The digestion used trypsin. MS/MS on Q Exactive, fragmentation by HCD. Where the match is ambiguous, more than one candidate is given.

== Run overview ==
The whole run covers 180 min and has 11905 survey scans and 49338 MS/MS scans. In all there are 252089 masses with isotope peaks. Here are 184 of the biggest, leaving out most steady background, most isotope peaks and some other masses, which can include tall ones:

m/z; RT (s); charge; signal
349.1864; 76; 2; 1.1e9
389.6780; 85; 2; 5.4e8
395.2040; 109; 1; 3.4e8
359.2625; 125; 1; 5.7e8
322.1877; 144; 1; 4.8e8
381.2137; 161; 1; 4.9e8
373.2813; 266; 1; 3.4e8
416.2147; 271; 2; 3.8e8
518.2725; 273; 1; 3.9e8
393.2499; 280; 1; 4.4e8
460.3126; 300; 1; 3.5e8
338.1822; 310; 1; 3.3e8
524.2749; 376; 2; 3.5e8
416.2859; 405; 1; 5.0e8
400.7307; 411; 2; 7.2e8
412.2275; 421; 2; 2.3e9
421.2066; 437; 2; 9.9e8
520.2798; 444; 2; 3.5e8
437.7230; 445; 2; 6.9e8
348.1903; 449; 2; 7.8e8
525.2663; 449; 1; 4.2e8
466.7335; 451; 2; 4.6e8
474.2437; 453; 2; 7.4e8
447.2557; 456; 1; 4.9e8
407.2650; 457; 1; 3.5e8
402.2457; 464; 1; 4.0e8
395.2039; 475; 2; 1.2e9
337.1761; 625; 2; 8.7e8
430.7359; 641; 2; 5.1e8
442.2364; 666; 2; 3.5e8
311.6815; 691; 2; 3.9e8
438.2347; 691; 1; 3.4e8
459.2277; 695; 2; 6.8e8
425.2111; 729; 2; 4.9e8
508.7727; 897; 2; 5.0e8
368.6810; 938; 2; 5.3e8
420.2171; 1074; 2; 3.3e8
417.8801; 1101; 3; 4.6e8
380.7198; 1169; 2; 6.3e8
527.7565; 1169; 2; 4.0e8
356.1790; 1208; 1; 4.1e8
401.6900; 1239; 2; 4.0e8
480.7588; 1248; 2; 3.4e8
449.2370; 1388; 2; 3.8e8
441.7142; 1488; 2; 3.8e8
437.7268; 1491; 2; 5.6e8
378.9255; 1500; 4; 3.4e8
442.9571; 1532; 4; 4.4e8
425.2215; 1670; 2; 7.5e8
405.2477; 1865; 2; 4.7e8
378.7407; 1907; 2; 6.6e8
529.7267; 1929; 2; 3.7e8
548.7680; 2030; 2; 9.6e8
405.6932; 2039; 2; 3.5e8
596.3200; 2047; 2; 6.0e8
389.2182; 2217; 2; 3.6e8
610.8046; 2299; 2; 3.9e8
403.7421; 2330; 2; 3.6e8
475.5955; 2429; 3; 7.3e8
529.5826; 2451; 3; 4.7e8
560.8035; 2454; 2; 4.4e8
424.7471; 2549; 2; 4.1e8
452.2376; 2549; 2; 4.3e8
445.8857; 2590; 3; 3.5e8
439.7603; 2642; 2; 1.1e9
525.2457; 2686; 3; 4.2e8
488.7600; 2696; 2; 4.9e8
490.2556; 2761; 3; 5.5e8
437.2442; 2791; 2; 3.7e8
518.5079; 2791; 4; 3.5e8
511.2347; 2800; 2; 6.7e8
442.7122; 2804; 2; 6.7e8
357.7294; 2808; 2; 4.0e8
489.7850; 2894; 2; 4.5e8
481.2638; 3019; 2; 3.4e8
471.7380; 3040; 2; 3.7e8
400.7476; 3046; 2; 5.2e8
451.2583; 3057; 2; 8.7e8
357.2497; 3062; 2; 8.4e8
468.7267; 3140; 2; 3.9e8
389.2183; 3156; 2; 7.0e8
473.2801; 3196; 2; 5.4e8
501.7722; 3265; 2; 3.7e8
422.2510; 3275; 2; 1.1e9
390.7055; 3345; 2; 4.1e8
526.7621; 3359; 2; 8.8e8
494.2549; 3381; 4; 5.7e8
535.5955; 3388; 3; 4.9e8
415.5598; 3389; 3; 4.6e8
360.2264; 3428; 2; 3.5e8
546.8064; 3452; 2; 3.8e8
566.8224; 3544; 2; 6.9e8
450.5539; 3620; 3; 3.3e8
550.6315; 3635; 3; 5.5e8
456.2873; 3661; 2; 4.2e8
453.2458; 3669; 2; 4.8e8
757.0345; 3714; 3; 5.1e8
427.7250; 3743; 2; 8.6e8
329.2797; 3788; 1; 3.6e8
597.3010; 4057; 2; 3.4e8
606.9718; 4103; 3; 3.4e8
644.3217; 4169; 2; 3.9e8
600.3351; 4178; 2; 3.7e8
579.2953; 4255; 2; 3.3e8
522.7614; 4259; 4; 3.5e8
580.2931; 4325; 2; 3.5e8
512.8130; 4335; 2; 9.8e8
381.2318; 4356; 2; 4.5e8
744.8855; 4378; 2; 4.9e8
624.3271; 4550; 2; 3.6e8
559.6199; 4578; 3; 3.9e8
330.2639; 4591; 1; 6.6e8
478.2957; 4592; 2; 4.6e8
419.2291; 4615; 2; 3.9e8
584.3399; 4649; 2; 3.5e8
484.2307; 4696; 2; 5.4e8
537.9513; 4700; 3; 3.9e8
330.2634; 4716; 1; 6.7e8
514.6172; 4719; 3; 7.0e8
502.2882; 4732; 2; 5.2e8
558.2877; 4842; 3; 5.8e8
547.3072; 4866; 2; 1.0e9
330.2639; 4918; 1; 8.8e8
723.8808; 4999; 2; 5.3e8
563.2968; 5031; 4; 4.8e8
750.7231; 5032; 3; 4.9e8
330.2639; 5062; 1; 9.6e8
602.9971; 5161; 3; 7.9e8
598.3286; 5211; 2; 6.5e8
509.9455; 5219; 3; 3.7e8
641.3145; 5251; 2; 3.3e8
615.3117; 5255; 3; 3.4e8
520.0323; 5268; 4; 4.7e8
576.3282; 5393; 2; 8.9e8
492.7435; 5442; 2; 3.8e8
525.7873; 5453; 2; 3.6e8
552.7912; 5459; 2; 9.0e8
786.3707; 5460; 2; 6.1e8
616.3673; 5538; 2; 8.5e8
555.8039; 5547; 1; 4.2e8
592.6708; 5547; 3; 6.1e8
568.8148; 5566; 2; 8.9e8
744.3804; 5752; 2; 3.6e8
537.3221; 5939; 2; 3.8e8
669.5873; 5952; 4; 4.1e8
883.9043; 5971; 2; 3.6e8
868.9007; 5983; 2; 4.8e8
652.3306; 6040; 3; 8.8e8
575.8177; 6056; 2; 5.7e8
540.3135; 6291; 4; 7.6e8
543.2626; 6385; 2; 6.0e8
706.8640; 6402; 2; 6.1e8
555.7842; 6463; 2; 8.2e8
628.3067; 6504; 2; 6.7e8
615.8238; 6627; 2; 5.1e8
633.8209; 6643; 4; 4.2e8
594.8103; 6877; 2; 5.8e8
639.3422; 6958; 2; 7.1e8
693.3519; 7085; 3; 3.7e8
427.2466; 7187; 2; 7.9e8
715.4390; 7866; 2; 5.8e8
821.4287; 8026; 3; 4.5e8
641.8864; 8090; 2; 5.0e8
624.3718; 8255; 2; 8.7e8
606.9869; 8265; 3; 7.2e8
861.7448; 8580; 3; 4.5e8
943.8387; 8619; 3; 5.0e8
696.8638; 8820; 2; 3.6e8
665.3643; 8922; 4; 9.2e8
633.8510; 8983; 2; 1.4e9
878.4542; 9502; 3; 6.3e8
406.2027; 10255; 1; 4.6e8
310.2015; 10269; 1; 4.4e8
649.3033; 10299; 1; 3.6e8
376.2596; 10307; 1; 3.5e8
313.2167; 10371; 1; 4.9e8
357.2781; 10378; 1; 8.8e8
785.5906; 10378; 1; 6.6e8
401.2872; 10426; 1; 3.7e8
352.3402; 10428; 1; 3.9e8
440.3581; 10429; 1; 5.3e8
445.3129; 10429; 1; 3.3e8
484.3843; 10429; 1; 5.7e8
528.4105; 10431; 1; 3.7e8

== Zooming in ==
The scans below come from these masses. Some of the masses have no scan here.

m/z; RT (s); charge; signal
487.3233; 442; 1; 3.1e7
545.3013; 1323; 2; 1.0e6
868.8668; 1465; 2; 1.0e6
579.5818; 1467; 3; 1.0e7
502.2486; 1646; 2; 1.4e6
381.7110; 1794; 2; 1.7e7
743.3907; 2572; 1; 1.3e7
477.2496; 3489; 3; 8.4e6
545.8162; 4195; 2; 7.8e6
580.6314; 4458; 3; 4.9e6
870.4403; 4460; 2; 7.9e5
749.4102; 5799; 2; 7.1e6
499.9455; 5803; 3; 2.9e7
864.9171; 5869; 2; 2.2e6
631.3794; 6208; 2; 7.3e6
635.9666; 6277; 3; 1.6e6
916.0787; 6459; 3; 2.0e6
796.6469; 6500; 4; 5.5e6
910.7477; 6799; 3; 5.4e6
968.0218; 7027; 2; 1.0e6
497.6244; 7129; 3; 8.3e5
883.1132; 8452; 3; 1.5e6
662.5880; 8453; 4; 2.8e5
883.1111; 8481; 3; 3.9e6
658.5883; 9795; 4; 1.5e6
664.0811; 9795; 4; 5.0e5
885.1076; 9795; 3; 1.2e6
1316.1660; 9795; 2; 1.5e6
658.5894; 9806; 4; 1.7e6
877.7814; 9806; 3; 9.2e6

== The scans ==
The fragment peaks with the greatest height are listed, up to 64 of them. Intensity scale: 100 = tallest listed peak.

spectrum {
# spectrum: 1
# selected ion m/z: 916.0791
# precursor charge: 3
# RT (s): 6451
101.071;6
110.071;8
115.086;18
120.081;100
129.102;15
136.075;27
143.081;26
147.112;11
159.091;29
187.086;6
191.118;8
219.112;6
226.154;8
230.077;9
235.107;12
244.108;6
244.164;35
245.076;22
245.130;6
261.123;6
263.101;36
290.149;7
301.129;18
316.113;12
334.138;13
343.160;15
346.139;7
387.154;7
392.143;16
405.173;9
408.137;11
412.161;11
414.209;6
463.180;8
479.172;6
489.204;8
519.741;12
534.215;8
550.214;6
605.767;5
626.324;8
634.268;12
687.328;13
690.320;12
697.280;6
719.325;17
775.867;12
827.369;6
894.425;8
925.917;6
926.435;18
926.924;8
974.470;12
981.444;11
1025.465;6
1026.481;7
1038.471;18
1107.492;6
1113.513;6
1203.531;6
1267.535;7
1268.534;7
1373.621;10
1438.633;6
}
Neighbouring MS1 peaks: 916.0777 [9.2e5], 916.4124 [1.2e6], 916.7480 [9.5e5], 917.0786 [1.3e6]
Call: AAFDEYAQGGWIGLGGDPNHGGQGM(ox)PK
Posterior probability: 0.99
Labelled peaks: 120.081 immonium F | 263.101 internal-FD | 244.164 y2 | 159.091 immonium W | 136.075 immonium Y | 143.081 b2 | 245.076 internal-DE | 1038.471 y10 | 301.129 internal-GGW | 115.086 a2 | 719.325 y15^2+ | 392.143 internal-FDE | 129.102 y1-H2O | 343.160 internal-LGGD | 687.328 y15-CH4SO^2+ | 334.138 internal-AFD | 519.741 y10^2+ | 634.268 y13^2+ | 690.320 y7 | 235.107 internal-YA | 974.470 y10-CH4SO | 775.867 y16^2+ | 981.444 y20-NH3^2+ | 147.112 y1 | 408.137 internal-DEY | 230.077 internal-GGD | 405.173 b4 | 626.324 y7-CH4SO | 191.118 internal-AF-CO | 463.180 internal-AFDE | 110.071 immonium H | 226.154 y2-H2O | 534.215 b5 | 290.149 b3 | 1268.534 y13 iso1 | 1267.535 y13 | 1025.465 y21^2+ | 414.209 internal-GGWI | 827.369 y8 | 925.917 y19^2+ | 479.172 internal-DEYA | 219.112 internal-AF | 244.108 internal-GW | 101.071 immonium Q | 697.280 b6 | 605.767 y12^2+

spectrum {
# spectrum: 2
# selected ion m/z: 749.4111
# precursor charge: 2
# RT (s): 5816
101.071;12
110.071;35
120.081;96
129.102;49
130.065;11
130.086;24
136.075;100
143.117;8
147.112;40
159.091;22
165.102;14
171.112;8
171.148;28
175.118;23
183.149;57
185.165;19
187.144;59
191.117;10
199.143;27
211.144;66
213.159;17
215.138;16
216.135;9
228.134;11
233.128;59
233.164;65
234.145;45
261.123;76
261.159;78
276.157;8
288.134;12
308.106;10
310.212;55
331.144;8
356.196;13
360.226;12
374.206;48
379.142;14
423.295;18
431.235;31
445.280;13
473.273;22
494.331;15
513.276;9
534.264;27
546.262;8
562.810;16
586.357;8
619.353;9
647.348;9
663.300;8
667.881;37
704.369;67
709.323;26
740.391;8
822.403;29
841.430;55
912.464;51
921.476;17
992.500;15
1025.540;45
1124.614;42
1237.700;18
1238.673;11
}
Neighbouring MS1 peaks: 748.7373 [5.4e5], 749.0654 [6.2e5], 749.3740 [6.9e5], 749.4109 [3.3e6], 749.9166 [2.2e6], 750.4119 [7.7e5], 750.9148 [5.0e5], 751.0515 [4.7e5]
Call: YPIVLAHGLGGWSK
Posterior probability: 0.99
Labelled peaks: 136.075 immonium Y | 261.123 b2 | 704.369 y7 | 211.144 internal-PI | 233.128 a2 | 183.149 internal-PI-CO | 310.212 internal-PIV | 841.430 y8 | 912.464 y9 | 129.102 y1-H2O | 374.206 b3 | 234.145 y2 | 1025.540 y10 | 1124.614 y11 | 147.112 y1 | 667.881 y13^2+ | 110.071 immonium H | 534.264 y5 | 130.086 y1-NH3 | 473.273 b4 | 159.091 immonium W | 185.165 internal-IV-CO | 1237.700 y12 | 423.295 internal-PIVL | 213.159 internal-IV | 562.810 y11^2+ | 494.331 internal-PIVLA | 445.280 a4 | 356.196 b3-H2O | 228.134 internal-GLG | 513.276 y10^2+ | 216.135 y2-H2O | 647.348 y6 | 619.353 y12^2+ | 586.357 b5 | 171.112 internal-GL | 143.117 internal-GL-CO

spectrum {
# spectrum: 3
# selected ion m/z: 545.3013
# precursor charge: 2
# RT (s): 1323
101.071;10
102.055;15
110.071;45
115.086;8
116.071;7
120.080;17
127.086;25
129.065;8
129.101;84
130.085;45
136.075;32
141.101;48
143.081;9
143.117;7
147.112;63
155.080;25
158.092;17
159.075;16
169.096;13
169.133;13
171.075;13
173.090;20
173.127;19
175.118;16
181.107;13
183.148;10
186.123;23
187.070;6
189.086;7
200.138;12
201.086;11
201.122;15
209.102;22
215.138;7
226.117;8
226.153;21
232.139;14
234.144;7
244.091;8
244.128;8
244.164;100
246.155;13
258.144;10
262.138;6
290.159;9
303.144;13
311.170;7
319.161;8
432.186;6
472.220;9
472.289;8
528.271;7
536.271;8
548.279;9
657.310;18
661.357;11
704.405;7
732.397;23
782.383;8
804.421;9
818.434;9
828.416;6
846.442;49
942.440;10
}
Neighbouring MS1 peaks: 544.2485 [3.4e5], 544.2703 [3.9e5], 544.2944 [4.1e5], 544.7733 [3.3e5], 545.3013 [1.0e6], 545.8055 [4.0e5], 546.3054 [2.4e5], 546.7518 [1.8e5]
Call: YREVIANPK
Posterior probability: 0.80
Next best: something else (0.20)
Labelled peaks: 244.164 y2 | 129.101 y1-H2O | 147.112 y1 | 846.442 b7 | 130.085 y1-NH3 | 136.075 immonium Y | 732.397 b6 | 226.153 y2-H2O | 102.055 immonium E | 303.144 b2-NH3 | 661.357 b5 | 548.279 b4 | 704.405 a6 | 432.186 b3-NH3

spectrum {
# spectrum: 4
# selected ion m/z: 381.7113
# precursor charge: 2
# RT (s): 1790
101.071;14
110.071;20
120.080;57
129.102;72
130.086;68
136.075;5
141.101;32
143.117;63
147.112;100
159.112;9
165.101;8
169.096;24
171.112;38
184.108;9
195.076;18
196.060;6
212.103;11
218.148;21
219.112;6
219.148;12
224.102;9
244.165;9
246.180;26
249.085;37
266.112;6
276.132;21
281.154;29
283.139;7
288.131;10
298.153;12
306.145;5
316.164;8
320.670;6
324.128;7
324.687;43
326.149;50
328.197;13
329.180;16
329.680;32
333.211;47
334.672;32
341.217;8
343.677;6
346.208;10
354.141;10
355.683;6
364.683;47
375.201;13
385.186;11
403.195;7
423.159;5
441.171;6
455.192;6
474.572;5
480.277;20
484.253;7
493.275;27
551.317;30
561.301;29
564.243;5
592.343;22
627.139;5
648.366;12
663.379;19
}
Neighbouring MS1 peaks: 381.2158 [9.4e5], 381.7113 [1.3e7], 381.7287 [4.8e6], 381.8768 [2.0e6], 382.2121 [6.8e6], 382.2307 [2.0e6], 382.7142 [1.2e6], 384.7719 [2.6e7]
Call: NPAFSVK
Posterior probability: 0.99
Labelled peaks: 147.112 y1 | 129.102 y1-H2O | 130.086 y1-NH3 | 120.080 immonium F | 333.211 y3 | 324.687 y6^2+ | 551.317 y5 | 246.180 y2 | 480.277 y4 | 195.076 b2-NH3 | 648.366 y6 | 212.103 b2 | 288.131 internal-AFS-H2O | 184.108 a2 | 316.164 internal-PAF | 403.195 internal-PAFS | 283.139 b3 | 266.112 b3-NH3 | 306.145 internal-AFS

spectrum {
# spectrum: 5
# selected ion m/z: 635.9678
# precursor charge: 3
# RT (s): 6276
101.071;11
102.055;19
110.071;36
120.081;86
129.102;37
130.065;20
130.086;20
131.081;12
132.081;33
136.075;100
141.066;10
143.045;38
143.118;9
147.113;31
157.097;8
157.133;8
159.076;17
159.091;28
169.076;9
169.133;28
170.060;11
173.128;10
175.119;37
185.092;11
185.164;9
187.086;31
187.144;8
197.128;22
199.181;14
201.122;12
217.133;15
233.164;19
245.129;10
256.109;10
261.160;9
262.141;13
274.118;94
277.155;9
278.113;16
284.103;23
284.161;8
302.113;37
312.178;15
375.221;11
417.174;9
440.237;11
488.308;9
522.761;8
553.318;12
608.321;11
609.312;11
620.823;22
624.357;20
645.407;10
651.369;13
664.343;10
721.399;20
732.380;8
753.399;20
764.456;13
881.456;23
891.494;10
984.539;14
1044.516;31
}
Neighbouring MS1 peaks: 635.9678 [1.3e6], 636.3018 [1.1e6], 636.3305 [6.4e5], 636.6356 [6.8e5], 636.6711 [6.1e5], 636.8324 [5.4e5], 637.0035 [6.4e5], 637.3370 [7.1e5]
Call: DWYNSPVYQEALQHR
Posterior probability: 0.99
Labelled peaks: 136.075 immonium Y | 274.118 a2 | 175.119 y1 | 302.113 b2 | 110.071 immonium H | 1044.516 y8 | 159.091 immonium W | 169.133 internal-PV-CO | 284.103 b2-H2O | 881.456 y7 | 620.823 y10^2+ | 197.128 internal-PV | 753.399 y6 | 624.357 y5 | 102.055 immonium E | 278.113 internal-YN | 312.178 y2 | 553.318 y4 | 101.071 immonium Q | 185.092 internal-SP | 440.237 y3 | 664.343 y11^2+ | 284.161 internal-SPV | 157.097 internal-SP-CO | 522.761 y8^2+

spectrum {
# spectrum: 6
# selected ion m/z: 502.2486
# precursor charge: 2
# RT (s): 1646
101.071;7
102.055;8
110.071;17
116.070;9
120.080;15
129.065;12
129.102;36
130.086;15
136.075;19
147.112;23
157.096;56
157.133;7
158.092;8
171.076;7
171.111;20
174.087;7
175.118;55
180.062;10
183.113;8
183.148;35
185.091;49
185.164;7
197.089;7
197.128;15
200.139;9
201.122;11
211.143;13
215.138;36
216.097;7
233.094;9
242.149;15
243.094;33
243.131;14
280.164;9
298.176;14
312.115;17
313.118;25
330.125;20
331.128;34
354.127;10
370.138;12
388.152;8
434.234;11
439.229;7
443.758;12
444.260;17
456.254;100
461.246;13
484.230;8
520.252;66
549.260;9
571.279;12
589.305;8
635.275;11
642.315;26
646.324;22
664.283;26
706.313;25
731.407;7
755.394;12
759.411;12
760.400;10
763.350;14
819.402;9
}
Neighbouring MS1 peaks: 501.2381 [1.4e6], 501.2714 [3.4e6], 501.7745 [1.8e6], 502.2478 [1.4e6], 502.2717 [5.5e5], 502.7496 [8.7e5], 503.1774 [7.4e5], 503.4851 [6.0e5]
Call: SPIADPTM(ox)R
Posterior probability: 0.99
Labelled peaks: 456.254 y4-CH4SO | 520.252 y4 | 157.096 a2 | 175.118 y1 | 185.091 b2 | 642.315 y6-CH4SO | 706.313 y6 | 298.176 b3 | 571.279 y5-CH4SO | 635.275 y5 | 280.164 b3-H2O | 819.402 y7 | 158.092 y1-NH3 | 484.230 b5

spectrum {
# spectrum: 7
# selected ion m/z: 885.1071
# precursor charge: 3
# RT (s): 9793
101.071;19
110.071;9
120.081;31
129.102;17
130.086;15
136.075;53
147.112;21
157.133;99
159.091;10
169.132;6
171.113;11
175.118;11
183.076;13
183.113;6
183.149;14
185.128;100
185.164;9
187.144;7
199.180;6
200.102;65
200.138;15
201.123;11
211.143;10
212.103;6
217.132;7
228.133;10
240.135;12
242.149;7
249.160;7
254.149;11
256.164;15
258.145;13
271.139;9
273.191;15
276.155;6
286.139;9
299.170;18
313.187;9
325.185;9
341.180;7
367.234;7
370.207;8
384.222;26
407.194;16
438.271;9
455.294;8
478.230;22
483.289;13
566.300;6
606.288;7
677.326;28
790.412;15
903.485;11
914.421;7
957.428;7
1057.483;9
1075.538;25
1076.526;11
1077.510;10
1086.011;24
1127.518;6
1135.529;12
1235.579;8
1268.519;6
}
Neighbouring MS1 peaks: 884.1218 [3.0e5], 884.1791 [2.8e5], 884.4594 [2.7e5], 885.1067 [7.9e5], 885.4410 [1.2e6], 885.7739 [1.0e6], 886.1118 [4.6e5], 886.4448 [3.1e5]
Call: AIAQVGSISANSDQTIGDLIAQAMEK + a sodium ion in place of a proton (+21.982 Da) (site open)
Posterior probability: 0.90
Labelled peaks: 185.128 b2 | 157.133 a2 | 200.102 internal-AQ | 677.326 y6 | 384.222 b4 | 1075.538 y10 | 1086.011 y21^2+ | 478.230 y4 | 147.112 y1 | 101.071 immonium Q | 299.170 internal-AQV | 129.102 y1-H2O | 407.194 y3 | 130.086 y1-NH3 | 256.164 b3 | 200.138 internal-QV-CO | 790.412 y7 | 483.289 b5 | 258.145 y2-H2O | 171.113 internal-IG | 903.485 y8 | 201.123 internal-SI | 228.133 internal-QV | 313.187 internal-IAQ | 271.139 internal-AQA | 286.139 internal-IGD | 455.294 a5 | 606.288 y5 | 183.113 internal-SI-H2O | 276.155 y2

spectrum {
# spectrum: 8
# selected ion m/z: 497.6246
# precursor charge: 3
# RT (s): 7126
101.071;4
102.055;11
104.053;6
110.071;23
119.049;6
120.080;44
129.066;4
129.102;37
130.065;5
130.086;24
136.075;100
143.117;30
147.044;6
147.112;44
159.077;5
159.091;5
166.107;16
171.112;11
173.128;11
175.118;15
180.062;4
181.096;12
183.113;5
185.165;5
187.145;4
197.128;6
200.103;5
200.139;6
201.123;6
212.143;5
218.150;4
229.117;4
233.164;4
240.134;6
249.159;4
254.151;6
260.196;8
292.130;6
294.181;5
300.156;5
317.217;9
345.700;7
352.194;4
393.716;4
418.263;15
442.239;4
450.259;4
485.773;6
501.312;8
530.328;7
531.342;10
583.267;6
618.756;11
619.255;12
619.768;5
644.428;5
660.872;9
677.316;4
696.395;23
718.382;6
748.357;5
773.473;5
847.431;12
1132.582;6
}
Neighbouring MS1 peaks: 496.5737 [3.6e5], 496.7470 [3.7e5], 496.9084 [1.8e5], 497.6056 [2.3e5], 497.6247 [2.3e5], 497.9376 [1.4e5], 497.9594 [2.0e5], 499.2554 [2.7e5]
Call: VADRIYEILTGIK
Posterior probability: 0.99
Labelled peaks: 136.075 immonium Y | 147.112 y1 | 129.102 y1-H2O | 143.117 a2 | 130.086 y1-NH3 | 696.395 y12^2+ | 418.263 y4 | 847.431 b7 | 171.112 b2 | 102.055 immonium E | 660.872 y11^2+ | 317.217 y3 | 260.196 y2 | 201.123 y4-NH3^2+ | 718.382 b6 | 644.428 y6 | 159.077 internal-TG | 773.473 y7 | 442.239 b4

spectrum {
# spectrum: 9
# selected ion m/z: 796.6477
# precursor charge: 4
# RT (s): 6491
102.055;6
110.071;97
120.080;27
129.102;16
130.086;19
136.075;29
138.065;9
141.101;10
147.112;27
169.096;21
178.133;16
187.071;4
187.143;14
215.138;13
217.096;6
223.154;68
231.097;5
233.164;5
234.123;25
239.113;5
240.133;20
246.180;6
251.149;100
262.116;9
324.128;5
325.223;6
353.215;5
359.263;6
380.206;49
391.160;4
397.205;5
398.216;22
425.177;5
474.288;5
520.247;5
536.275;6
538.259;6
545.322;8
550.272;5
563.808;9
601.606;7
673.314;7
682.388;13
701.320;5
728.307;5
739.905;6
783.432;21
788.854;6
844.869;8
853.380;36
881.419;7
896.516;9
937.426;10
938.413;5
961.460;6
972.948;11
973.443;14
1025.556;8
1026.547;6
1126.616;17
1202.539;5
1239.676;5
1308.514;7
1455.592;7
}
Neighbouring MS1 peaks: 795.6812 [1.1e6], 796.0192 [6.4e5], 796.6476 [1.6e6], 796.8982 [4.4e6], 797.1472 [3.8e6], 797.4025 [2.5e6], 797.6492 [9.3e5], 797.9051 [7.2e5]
Call: HLFPTTTYHYNSGGEPAAITELTHADLVK
Posterior probability: 0.99
Labelled peaks: 251.149 b2 | 110.071 immonium H | 223.154 a2 | 380.206 b3-H2O | 853.380 b15^2+ | 136.075 immonium Y | 120.080 immonium F | 147.112 y1 | 398.216 b3 | 783.432 y7 | 169.096 internal-PA | 240.133 internal-PAA | 130.086 y1-NH3 | 1126.616 y10 | 129.102 y1-H2O | 973.443 b18^2+ iso1 | 187.143 internal-IT-CO | 682.388 y6 | 215.138 internal-IT | 972.948 b18^2+ | 141.101 internal-PA-CO | 937.426 b17^2+ | 563.808 y10^2+ | 896.516 y8 | 844.869 b15-NH3^2+ | 1025.556 y9 | 545.322 y5 | 601.606 b16^3+ | 359.263 y3 | 246.180 y2 | 739.905 y14^2+ | 102.055 immonium E | 961.460 b8 | 788.854 b14^2+ | 324.128 internal-HAD | 1239.676 y11 | 353.215 internal-PAAI | 425.177 internal-THAD | 474.288 y4 | 231.097 internal-TE | 701.320 internal-PTTTYH | 239.113 internal-TH | 187.071 internal-GE

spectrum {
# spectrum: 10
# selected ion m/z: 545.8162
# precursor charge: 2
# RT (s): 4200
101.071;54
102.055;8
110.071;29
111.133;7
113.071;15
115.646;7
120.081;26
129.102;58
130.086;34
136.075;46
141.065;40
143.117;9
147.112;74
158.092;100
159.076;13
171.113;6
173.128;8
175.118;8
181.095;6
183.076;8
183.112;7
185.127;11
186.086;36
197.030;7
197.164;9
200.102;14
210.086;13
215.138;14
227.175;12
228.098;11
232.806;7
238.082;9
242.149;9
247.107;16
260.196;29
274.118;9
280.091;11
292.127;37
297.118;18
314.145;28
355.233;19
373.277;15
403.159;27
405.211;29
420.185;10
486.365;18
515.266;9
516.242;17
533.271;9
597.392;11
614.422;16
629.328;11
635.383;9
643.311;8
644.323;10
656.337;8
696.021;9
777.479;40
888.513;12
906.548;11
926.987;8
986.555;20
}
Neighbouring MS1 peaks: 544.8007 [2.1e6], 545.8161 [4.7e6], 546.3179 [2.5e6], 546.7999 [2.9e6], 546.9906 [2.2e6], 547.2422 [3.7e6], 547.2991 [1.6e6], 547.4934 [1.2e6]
Call: NAQYQLLIK
Posterior probability: 0.99
Labelled peaks: 158.092 a2 | 147.112 y1 | 129.102 y1-H2O | 101.071 immonium Q | 136.075 immonium Y | 777.479 y6 | 292.127 internal-QY | 186.086 b2 | 130.086 y1-NH3 | 260.196 y2 | 405.211 internal-YQL | 314.145 b3 | 355.233 internal-QLL | 297.118 b3-NH3 | 486.365 y4 | 614.422 y5 | 373.277 y3 | 200.102 internal-AQ | 227.175 internal-LL | 888.513 y7-NH3 | 597.392 y5-NH3 | 420.185 internal-QYQ | 533.271 internal-QYQL | 242.149 internal-QL

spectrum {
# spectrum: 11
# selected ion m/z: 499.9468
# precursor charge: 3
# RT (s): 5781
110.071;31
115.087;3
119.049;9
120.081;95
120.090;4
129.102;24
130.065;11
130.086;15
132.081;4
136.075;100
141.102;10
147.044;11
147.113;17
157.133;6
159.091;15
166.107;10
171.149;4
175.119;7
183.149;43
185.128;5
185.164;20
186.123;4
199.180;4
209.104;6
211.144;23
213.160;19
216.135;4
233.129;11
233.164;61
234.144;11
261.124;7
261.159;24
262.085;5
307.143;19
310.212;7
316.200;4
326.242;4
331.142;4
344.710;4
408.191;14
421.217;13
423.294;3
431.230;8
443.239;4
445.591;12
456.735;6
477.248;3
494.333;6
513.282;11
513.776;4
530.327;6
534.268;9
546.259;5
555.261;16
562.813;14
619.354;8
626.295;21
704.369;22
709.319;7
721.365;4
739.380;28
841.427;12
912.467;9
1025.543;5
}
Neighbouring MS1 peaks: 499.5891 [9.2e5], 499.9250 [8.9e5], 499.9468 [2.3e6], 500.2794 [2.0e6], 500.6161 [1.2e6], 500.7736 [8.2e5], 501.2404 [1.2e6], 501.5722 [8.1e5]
Same neutral mass as scan 2, at another charge. Recurring here: that scan's y5, y7, y8, y9, y10, y10^2+, y11^2+ and y12^2+.
Call: YPIVLAHGLGGWSK
Posterior probability: 0.99
Labelled peaks: 136.075 immonium Y | 110.071 immonium H | 129.102 y1-H2O | 704.369 y7 | 147.113 y1 | 159.091 immonium W | 130.086 y1-NH3 | 562.813 y11^2+ | 421.217 y8^2+ | 445.591 y13^3+ | 841.427 y8 | 234.144 y2 | 513.282 y10^2+ | 233.129 a2 | 534.268 y5 | 912.467 y9 | 619.354 y12^2+ | 310.212 internal-PIV | 261.124 b2 | 456.735 y9^2+ | 494.333 internal-PIVLA | 1025.543 y10 | 331.142 internal-GWS | 326.242 internal-IVL | 216.135 y2-H2O | 423.294 internal-PIVL | 477.248 y4

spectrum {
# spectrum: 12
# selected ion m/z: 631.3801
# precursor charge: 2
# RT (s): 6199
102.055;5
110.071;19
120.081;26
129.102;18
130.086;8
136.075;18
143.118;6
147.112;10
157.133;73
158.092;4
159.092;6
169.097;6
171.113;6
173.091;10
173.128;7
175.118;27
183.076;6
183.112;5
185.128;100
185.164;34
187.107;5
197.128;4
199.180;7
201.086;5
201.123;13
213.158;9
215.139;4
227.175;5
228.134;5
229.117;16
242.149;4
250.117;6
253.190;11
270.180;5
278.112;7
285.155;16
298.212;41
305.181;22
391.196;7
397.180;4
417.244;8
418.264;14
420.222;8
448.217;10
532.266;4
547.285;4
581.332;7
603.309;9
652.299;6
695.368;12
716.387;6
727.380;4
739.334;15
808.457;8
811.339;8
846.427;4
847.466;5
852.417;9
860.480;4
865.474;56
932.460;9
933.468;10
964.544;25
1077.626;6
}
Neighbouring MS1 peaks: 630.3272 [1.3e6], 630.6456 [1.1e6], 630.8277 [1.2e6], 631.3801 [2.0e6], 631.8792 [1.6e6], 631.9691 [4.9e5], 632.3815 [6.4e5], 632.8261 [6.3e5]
Call: ALLVGINYIGTK
Posterior probability: 0.99
Labelled peaks: 185.128 b2 | 157.133 a2 | 865.474 y8 | 298.212 b3 | 185.164 internal-LV-CO | 964.544 y9 | 305.181 y3 | 129.102 y1-H2O | 136.075 immonium Y | 285.155 internal-GIN | 418.264 y4 | 695.368 y6 | 147.112 y1 | 448.217 internal-GINY | 213.158 internal-LV | 808.457 y7 | 130.086 y1-NH3 | 278.112 internal-NY | 199.180 internal-LL-CO | 391.196 internal-INY | 581.332 y5 | 171.113 internal-GI | 143.118 internal-GI-CO | 1077.626 y10 | 250.117 internal-NY-CO | 228.134 internal-IN | 847.466 y8-H2O | 227.175 internal-LL | 270.180 internal-LVG

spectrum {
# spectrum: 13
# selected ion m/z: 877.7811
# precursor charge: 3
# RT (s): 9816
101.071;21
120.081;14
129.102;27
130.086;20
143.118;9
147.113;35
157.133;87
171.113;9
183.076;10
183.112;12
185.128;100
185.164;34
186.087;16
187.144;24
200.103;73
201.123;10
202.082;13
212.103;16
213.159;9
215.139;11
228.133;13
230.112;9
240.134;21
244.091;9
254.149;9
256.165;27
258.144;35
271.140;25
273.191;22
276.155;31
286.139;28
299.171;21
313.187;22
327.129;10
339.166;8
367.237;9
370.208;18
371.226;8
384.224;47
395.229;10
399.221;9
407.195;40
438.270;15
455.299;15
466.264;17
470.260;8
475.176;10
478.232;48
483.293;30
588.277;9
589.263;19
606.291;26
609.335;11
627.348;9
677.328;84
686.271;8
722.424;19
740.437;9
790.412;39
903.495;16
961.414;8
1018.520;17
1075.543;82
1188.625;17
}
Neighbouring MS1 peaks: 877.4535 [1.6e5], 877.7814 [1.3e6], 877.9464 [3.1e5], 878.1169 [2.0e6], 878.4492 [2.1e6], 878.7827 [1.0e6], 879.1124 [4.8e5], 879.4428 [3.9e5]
Relative to scan 7, this peptide measures about 21.98 Da lighter. Shared peaks include that scan's y2, y3, y4, y5, y6, y7, y8 and y10.
Call: AIAQVGSISANSDQTIGDLIAQAMEK
Posterior probability: 0.99
Labelled peaks: 185.128 b2 | 157.133 a2 | 677.328 y6 | 1075.543 y10 | 200.103 internal-AQ | 478.232 y4 | 384.224 b4 | 407.195 y3 | 790.412 y7 | 258.144 y2-H2O | 147.113 y1 | 276.155 y2 | 483.293 b5 | 286.139 internal-IGD | 256.165 b3 | 129.102 y1-H2O | 606.291 y5 | 271.140 internal-AQA | 187.144 internal-TI-CO | 313.187 internal-IAQ | 101.071 immonium Q | 299.171 internal-AQV | 130.086 y1-NH3 | 589.263 y5-NH3 | 722.424 b8-H2O | 466.264 b5-NH3 | 1188.625 y11 | 1018.520 y9 | 186.087 internal-AN | 212.103 internal-QT-H2O | 903.495 y8 | 455.299 a5 | 202.082 internal-NS | 228.133 internal-QV | 183.112 internal-SI-H2O | 609.335 b7-H2O | 215.139 internal-TI | 201.123 internal-SI | 399.221 internal-IGDL | 171.113 internal-IG | 143.118 internal-IG-CO | 230.112 internal-QT | 588.277 y5-H2O | 627.348 b7 | 244.091 internal-DQ | 339.166 y6^2+

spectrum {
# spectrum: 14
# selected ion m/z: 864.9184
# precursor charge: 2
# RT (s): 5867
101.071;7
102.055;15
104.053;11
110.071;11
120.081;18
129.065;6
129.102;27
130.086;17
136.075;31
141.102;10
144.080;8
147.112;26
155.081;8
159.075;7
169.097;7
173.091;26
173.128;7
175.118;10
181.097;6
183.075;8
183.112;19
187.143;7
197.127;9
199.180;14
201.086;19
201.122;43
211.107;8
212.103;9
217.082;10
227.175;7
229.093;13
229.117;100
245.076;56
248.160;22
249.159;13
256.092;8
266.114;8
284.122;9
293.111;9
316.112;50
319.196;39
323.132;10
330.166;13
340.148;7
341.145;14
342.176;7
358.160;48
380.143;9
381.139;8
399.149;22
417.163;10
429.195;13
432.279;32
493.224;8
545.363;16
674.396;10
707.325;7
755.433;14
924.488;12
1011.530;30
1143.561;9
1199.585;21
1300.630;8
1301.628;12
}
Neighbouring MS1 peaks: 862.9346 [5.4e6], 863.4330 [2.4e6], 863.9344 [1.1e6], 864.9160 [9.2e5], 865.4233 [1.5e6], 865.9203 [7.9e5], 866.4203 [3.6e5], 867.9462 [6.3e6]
Call: IDEATGMSSYEILATK
Posterior probability: 0.99
Labelled peaks: 229.117 b2 | 245.076 internal-DE | 316.112 internal-DEA | 358.160 b3 | 201.122 a2 | 319.196 y3 | 432.279 y4 | 136.075 immonium Y | 1011.530 y9 | 129.102 y1-H2O | 173.091 internal-AT | 147.112 y1 | 248.160 y2 | 1199.585 y11 | 201.086 internal-EA | 130.086 y1-NH3 | 545.363 y5 | 102.055 immonium E | 199.180 internal-IL-CO | 330.166 a3 | 429.195 b4 | 1301.628 y12 iso1 | 924.488 y8 | 104.053 immonium M | 217.082 internal-DE-CO | 674.396 y6 | 293.111 internal-YE | 380.143 internal-SYE | 155.081 internal-AT-H2O | 183.075 internal-EA-H2O | 493.224 internal-SYEI | 1300.630 y12 | 211.107 b2-H2O | 159.075 internal-TG | 227.175 internal-IL | 340.148 b3-H2O

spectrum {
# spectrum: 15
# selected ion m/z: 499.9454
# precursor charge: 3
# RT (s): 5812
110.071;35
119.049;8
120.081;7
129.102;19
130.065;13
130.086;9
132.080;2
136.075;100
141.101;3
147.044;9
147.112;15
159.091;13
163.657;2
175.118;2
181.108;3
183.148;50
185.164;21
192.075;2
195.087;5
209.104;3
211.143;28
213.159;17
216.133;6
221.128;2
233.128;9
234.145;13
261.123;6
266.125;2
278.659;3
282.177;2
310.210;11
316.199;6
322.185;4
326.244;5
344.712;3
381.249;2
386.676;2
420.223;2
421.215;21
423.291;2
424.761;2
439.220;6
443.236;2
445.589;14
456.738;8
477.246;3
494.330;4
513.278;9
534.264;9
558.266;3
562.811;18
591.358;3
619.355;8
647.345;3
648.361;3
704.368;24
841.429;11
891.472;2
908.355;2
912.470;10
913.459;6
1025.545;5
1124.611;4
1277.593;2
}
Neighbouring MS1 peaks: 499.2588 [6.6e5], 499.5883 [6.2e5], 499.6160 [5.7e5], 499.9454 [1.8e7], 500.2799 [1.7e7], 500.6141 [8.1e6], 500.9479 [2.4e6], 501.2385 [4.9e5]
Same precursor as scan 11. The peaks in common include that scan's y8^2+, y9, y9^2+, y10, y10^2+, y11^2+, y12^2+ and y13^3+.
Call: YPIVLAHGLGGWSK
Posterior probability: 0.99
Labelled peaks: 136.075 immonium Y | 183.148 internal-PI-CO | 110.071 immonium H | 211.143 internal-PI | 704.368 y7 | 421.215 y8^2+ | 185.164 internal-IV-CO | 129.102 y1-H2O | 562.811 y11^2+ | 213.159 internal-IV | 147.112 y1 | 445.589 y13^3+ | 159.091 immonium W | 234.145 y2 | 310.210 internal-PIV | 841.429 y8 | 912.470 y9 | 233.128 a2 | 130.086 y1-NH3 | 513.278 y10^2+ | 534.264 y5 | 619.355 y12^2+ | 456.738 y9^2+ | 261.123 b2 | 216.133 y2-H2O | 1025.545 y10 | 326.244 internal-IVL | 195.087 internal-HG | 1124.611 y11 | 494.330 internal-PIVLA | 322.185 internal-LAH | 477.246 y4 | 647.345 y6 | 209.104 internal-AH | 181.108 internal-AH-CO | 420.223 y3 | 266.125 internal-AHG

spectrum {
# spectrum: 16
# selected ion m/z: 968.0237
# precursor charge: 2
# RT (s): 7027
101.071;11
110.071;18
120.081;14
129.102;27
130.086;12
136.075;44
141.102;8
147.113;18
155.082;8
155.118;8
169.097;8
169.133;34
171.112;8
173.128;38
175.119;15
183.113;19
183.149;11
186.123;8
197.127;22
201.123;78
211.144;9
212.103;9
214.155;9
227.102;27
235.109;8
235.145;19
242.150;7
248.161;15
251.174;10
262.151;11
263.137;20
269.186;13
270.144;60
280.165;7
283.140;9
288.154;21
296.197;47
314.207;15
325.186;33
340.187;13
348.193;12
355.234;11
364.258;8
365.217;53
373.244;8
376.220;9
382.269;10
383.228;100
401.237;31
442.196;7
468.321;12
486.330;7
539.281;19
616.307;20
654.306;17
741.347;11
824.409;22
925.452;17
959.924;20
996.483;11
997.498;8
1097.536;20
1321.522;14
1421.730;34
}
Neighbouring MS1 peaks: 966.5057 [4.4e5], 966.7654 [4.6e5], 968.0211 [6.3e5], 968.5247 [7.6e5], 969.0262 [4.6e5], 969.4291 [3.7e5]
Call: ISLSLPVQTATGLDYQTK
Posterior probability: 0.99
Labelled peaks: 383.228 b4-H2O | 201.123 b2 | 270.144 internal-SLS-H2O | 296.197 b3-H2O | 136.075 immonium Y | 173.128 a2 | 169.133 internal-PV-CO | 1421.730 y13 | 325.186 internal-PVQ | 401.237 b4 | 129.102 y1-H2O | 197.127 internal-PV | 824.409 y7 | 288.154 internal-SLS | 1097.536 y10 | 539.281 y4 | 183.113 b2-H2O | 147.113 y1 | 654.306 y5 | 925.452 y8 | 314.207 b3 | 248.161 y2 | 130.086 y1-NH3 | 996.483 y9 | 183.149 internal-LP-CO | 101.071 immonium Q | 211.144 internal-LP | 376.220 y3 | 171.112 internal-GL | 373.244 a4

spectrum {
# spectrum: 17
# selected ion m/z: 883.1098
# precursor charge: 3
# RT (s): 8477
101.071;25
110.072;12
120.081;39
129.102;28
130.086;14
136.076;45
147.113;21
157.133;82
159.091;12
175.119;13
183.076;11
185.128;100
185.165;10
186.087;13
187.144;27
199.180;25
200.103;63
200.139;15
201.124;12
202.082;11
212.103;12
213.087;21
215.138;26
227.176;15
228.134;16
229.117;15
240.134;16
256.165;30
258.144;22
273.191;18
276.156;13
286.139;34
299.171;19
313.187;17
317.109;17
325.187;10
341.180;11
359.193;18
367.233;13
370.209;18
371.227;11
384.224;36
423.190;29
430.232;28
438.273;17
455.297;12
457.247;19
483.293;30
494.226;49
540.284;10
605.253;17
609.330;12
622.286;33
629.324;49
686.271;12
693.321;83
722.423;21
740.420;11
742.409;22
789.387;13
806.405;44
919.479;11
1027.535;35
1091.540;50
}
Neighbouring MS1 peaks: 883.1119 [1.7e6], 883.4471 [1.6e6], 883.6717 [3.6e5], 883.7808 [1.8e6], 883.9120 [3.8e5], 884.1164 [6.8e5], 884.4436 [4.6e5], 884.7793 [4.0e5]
Against scan 13, the neutral mass is about 15.99 Da heavier. Recurring here: that scan's b2, b3, b4, b5, y1 and y2. Shifted by that mass: that scan's y3 to 423.190, y4 to 494.226, y5 to 622.286, y6 to 693.321, y7 to 806.405.
Call: AIAQVGSISANSDQTIGDLIAQAM(ox)EK
Posterior probability: 0.99
Labelled peaks: 185.128 b2 | 693.321 y6 | 157.133 a2 | 200.103 internal-AQ | 1091.540 y10 | 494.226 y4 | 629.324 y6-CH4SO | 806.405 y7 | 384.224 b4 | 1027.535 y10-CH4SO | 286.139 internal-IGD | 622.286 y5 | 483.293 b5 | 256.165 b3 | 423.190 y3 | 129.102 y1-H2O | 430.232 y4-CH4SO | 187.144 internal-TI-CO | 215.138 internal-TI | 101.071 immonium Q | 199.180 internal-LI-CO | 258.144 y2-H2O | 742.409 y7-CH4SO | 147.113 y1 | 722.423 b8-H2O | 299.171 internal-AQV | 359.193 y3-CH4SO | 313.187 internal-IAQ | 317.109 internal-NSD | 605.253 y5-NH3 | 228.134 internal-QV | 227.176 internal-LI | 200.139 internal-QV-CO | 229.117 internal-DL | 130.086 y1-NH3 | 186.087 internal-AN | 789.387 y7-NH3 | 276.156 y2 | 455.297 a5 | 609.330 b7-H2O | 201.124 internal-SI | 202.082 internal-NS

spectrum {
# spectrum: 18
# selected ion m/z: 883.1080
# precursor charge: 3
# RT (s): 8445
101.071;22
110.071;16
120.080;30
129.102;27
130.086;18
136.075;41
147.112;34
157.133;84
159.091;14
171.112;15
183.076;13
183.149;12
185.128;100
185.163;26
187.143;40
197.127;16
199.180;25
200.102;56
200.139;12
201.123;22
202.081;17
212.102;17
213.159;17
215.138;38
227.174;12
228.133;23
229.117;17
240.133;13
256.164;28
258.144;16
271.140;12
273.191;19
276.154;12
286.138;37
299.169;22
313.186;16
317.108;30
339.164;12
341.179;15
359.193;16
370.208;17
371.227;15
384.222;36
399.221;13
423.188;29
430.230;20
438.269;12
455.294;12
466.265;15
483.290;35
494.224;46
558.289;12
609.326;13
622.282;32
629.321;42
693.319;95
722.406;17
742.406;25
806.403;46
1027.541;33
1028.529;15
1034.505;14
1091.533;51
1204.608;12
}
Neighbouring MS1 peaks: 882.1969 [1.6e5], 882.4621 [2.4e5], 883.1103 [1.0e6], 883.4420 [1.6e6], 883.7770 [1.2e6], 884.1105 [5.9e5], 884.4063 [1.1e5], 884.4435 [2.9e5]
Same precursor as scan 17. The peaks in common include scan 17's y1, y2, y3, y4, y5, y6, y7 and y10.
Call: AIAQVGSISANSDQTIGDLIAQAM(ox)EK
Posterior probability: 0.99
Labelled peaks: 185.128 b2 | 693.319 y6 | 157.133 a2 | 200.102 internal-AQ | 1091.533 y10 | 806.403 y7 | 494.224 y4 | 629.321 y6-CH4SO | 187.143 internal-TI-CO | 215.138 internal-TI | 286.138 internal-IGD | 384.222 b4 | 483.290 b5 | 147.112 y1 | 1027.541 y10-CH4SO | 622.282 y5 | 317.108 internal-NSD | 423.188 y3 | 256.164 b3 | 129.102 y1-H2O | 199.180 internal-LI-CO | 742.406 y7-CH4SO | 228.133 internal-QV | 201.123 internal-SI | 101.071 immonium Q | 299.169 internal-AQV | 430.230 y4-CH4SO | 130.086 y1-NH3 | 202.081 internal-NS | 722.406 b8-H2O | 229.117 internal-DL | 313.186 internal-IAQ | 258.144 y2-H2O | 197.127 internal-TI-H2O | 171.112 internal-IG | 466.265 b5-NH3 | 1034.505 y9 | 399.221 internal-IGDL | 609.326 b7-H2O | 200.139 internal-QV-CO | 227.174 internal-LI | 271.140 internal-AQA | 455.294 a5 | 558.289 y5-CH4SO | 276.154 y2 | 1204.608 y11

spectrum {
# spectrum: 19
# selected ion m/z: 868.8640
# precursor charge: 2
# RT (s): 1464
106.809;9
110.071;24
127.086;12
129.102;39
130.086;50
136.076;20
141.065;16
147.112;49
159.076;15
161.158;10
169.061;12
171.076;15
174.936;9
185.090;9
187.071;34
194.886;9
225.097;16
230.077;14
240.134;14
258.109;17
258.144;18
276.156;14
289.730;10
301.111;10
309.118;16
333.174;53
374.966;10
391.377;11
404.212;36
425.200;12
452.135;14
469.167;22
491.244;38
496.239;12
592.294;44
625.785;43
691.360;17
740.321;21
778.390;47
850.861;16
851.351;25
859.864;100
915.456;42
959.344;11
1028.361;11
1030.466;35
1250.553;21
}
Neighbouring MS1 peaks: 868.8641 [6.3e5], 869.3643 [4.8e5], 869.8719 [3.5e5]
Call: EGANDGYDHSVTSAGEK
Posterior probability: 0.90
Labelled peaks: 859.864 precursor-H2O^2+ | 333.174 y3 | 130.086 y1-NH3 | 147.112 y1 | 778.390 y8 | 592.294 y6 | 625.785 y12^2+ | 915.456 y9 | 129.102 y1-H2O | 491.244 y5 | 404.212 y4 | 1030.466 y10 | 187.071 b2 | 110.071 immonium H | 469.167 b5-H2O | 1250.553 y12 | 740.321 y14^2+ | 136.076 immonium Y | 258.144 y2-H2O | 691.360 y7 | 258.109 b3 | 225.097 internal-HS | 159.076 a2 | 276.156 y2 | 230.077 internal-ND | 169.061 b2-H2O | 1028.361 b10-H2O | 959.344 b9 | 301.111 internal-AND

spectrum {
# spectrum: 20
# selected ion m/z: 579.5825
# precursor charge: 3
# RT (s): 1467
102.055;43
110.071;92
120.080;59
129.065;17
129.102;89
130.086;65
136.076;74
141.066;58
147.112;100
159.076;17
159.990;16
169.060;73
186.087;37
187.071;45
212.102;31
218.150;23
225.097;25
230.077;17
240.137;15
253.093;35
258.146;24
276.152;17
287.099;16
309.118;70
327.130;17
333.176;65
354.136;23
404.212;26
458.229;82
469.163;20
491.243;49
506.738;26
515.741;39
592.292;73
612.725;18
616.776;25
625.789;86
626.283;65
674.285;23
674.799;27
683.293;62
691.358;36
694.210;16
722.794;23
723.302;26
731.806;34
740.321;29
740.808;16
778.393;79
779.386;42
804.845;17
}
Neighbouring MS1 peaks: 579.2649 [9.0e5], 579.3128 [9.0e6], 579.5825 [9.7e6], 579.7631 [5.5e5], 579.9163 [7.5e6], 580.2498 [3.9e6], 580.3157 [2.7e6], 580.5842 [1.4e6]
The same neutral mass as scan 19, at another charge and at about the same time. The peaks in common include that scan's y3, y4, y5, y6, y7, y8, y12^2+ and y14^2+.
Call: EGANDGYDHSVTSAGEK
Posterior probability: 0.99
Labelled peaks: 147.112 y1 | 110.071 immonium H | 129.102 y1-H2O | 625.789 y12^2+ | 458.229 y9^2+ | 778.393 y8 | 136.076 immonium Y | 592.292 y6 | 169.060 b2-H2O | 333.176 y3 | 130.086 y1-NH3 | 683.293 y13^2+ | 491.243 y5 | 187.071 b2 | 102.055 a1 | 515.741 y10^2+ | 186.087 internal-AN | 691.358 y7 | 253.093 internal-DH | 731.806 y14-NH3^2+ | 740.321 y14^2+ | 506.738 y10-H2O^2+ | 404.212 y4 | 616.776 y12-H2O^2+ | 225.097 internal-HS | 258.146 y2-H2O | 674.285 y13-H2O^2+ | 354.136 b4-H2O | 469.163 b5-H2O | 129.065 internal-GA | 159.076 a2 | 230.077 internal-ND | 276.152 y2 | 287.099 internal-NDG

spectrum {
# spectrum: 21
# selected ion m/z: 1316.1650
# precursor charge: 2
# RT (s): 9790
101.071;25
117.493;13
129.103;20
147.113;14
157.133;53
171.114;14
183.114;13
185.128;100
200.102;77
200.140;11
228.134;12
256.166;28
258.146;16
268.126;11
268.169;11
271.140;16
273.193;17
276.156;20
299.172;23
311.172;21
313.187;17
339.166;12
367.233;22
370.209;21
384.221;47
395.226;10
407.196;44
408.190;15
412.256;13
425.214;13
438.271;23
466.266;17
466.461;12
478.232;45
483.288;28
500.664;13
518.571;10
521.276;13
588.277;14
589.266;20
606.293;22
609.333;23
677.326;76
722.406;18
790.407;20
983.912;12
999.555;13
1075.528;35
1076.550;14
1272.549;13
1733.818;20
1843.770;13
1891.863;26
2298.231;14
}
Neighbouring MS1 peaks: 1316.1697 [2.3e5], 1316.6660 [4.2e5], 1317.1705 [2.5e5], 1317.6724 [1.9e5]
The same neutral mass as scan 13, at another charge and at about the same time. Shared peaks include scan 13's y1, y2, y3, y4, y5, y6, y7 and y10.
Call: AIAQVGSISANSDQTIGDLIAQAMEK
Posterior probability: 0.99
Labelled peaks: 185.128 b2 | 200.102 internal-AQ | 677.326 y6 | 157.133 a2 | 384.221 b4 | 478.232 y4 | 407.196 y3 | 1075.528 y10 | 483.288 b5 | 256.166 b3 | 101.071 immonium Q | 299.172 internal-AQV | 609.333 b7-H2O | 606.293 y5 | 276.156 y2 | 790.407 y7 | 589.266 y5-NH3 | 129.103 y1-H2O | 1733.818 y16 | 722.406 b8-H2O | 313.187 internal-IAQ | 466.266 b5-NH3 | 258.146 y2-H2O | 271.140 internal-AQA | 147.113 y1 | 171.114 internal-IG | 588.277 y5-H2O | 412.256 internal-IAQV | 228.134 internal-QV | 200.140 internal-QV-CO

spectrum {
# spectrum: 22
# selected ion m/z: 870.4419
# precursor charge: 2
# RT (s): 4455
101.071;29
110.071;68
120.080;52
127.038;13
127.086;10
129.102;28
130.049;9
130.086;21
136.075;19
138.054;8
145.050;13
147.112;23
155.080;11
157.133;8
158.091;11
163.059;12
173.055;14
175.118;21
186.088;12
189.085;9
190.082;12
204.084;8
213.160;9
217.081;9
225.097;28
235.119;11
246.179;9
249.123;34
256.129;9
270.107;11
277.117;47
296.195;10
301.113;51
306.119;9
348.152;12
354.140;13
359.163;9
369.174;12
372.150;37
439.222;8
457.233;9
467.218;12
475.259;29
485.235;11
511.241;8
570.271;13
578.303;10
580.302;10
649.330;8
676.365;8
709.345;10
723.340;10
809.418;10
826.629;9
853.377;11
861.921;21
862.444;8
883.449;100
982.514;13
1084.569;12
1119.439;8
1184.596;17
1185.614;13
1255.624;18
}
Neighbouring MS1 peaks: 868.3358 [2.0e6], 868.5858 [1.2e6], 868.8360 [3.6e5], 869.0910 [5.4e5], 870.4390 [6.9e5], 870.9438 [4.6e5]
Call: DGQALATTVPHAAANFR
Posterior probability: 0.99
Labelled peaks: 883.449 y8 | 110.071 immonium H | 120.080 immonium F | 301.113 b3 | 372.150 b4 | 101.071 immonium Q | 175.118 y1 | 861.921 precursor-NH3^2+ | 173.055 b2 | 354.140 b4-H2O | 982.514 y9 | 186.088 internal-GQ | 158.091 y1-NH3 | 235.119 internal-PH | 485.235 b5 | 578.303 y5

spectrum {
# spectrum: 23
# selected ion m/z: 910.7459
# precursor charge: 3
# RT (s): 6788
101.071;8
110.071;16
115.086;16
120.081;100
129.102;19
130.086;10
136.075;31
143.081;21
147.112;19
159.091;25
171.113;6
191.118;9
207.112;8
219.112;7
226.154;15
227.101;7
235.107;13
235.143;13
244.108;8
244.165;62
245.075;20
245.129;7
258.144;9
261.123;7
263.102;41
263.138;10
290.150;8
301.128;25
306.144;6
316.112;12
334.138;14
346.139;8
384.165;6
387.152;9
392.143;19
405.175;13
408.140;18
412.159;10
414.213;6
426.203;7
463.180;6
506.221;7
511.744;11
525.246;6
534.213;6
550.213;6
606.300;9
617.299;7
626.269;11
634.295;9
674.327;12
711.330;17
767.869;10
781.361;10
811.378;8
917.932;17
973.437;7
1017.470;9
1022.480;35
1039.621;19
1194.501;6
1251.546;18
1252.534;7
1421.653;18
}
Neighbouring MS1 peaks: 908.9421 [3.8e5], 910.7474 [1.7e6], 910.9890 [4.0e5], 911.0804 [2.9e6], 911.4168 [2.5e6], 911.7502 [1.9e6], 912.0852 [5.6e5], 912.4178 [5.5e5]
Compared with scan 1, this peptide measures about 16.00 Da lighter. The peaks in common include that scan's b2, b3, b4, b5, y1 and y2. Shifted by that mass, divided by the ion's charge: that scan's y7 to 674.327, y8 to 811.378, y10 to 1022.480, y10^2+ to 511.744, y13 to 1251.546.
Call: AAFDEYAQGGWIGLGGDPNHGGQGMPK
Posterior probability: 0.99
Labelled peaks: 120.081 immonium F | 244.165 y2 | 263.102 internal-FD | 1022.480 y10 | 136.075 immonium Y | 301.128 internal-GGW | 159.091 immonium W | 143.081 b2 | 245.075 internal-DE | 129.102 y1-H2O | 392.143 internal-FDE | 147.112 y1 | 1251.546 y13 | 1421.653 y15 | 408.140 internal-DEY | 711.330 y15^2+ | 917.932 y19^2+ | 110.071 immonium H | 115.086 a2 | 226.154 y2-H2O | 334.138 internal-AFD | 405.175 b4 | 235.107 internal-YA | 674.327 y7 | 511.744 y10^2+ | 130.086 y1-NH3 | 767.869 y16^2+ | 191.118 internal-AF-CO | 1017.470 y21^2+ | 244.108 internal-GW | 101.071 immonium Q | 811.378 y8 | 290.150 b3 | 207.112 internal-YA-CO | 219.112 internal-AF | 506.221 a5 | 617.299 y6 | 463.180 internal-AFDE | 171.113 internal-IG | 534.213 b5 | 414.213 y4-H2O

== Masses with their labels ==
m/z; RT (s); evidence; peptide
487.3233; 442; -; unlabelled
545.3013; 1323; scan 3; YREVIANPK (uncertain)
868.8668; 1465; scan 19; EGANDGYDHSVTSAGEK
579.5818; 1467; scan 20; EGANDGYDHSVTSAGEK
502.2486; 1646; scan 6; SPIADPTM(ox)R
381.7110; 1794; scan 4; NPAFSVK
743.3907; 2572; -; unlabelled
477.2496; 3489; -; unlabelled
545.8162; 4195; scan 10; NAQYQLLIK
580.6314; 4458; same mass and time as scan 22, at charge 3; DGQALATTVPHAAANFR
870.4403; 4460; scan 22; DGQALATTVPHAAANFR
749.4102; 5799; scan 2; YPIVLAHGLGGWSK
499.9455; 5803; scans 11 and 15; YPIVLAHGLGGWSK
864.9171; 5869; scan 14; IDEATGMSSYEILATK
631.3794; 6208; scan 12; ALLVGINYIGTK
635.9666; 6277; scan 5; DWYNSPVYQEALQHR
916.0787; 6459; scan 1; AAFDEYAQGGWIGLGGDPNHGGQGM(ox)PK
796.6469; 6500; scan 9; HLFPTTTYHYNSGGEPAAITELTHADLVK
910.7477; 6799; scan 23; AAFDEYAQGGWIGLGGDPNHGGQGMPK
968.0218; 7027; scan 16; ISLSLPVQTATGLDYQTK
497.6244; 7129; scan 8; VADRIYEILTGIK
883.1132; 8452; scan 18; AIAQVGSISANSDQTIGDLIAQAM(ox)EK
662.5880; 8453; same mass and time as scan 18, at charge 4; AIAQVGSISANSDQTIGDLIAQAM(ox)EK
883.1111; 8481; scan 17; AIAQVGSISANSDQTIGDLIAQAM(ox)EK
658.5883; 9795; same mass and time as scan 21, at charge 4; AIAQVGSISANSDQTIGDLIAQAMEK
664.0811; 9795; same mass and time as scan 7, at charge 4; AIAQVGSISANSDQTIGDLIAQAMEK + a sodium ion in place of a proton (+21.982 Da) (site open)
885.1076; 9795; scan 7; AIAQVGSISANSDQTIGDLIAQAMEK plus a sodium ion in place of a proton (+21.982 Da), site not determined
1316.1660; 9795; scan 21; AIAQVGSISANSDQTIGDLIAQAMEK
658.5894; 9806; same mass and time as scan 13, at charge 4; AIAQVGSISANSDQTIGDLIAQAMEK
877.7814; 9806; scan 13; AIAQVGSISANSDQTIGDLIAQAMEK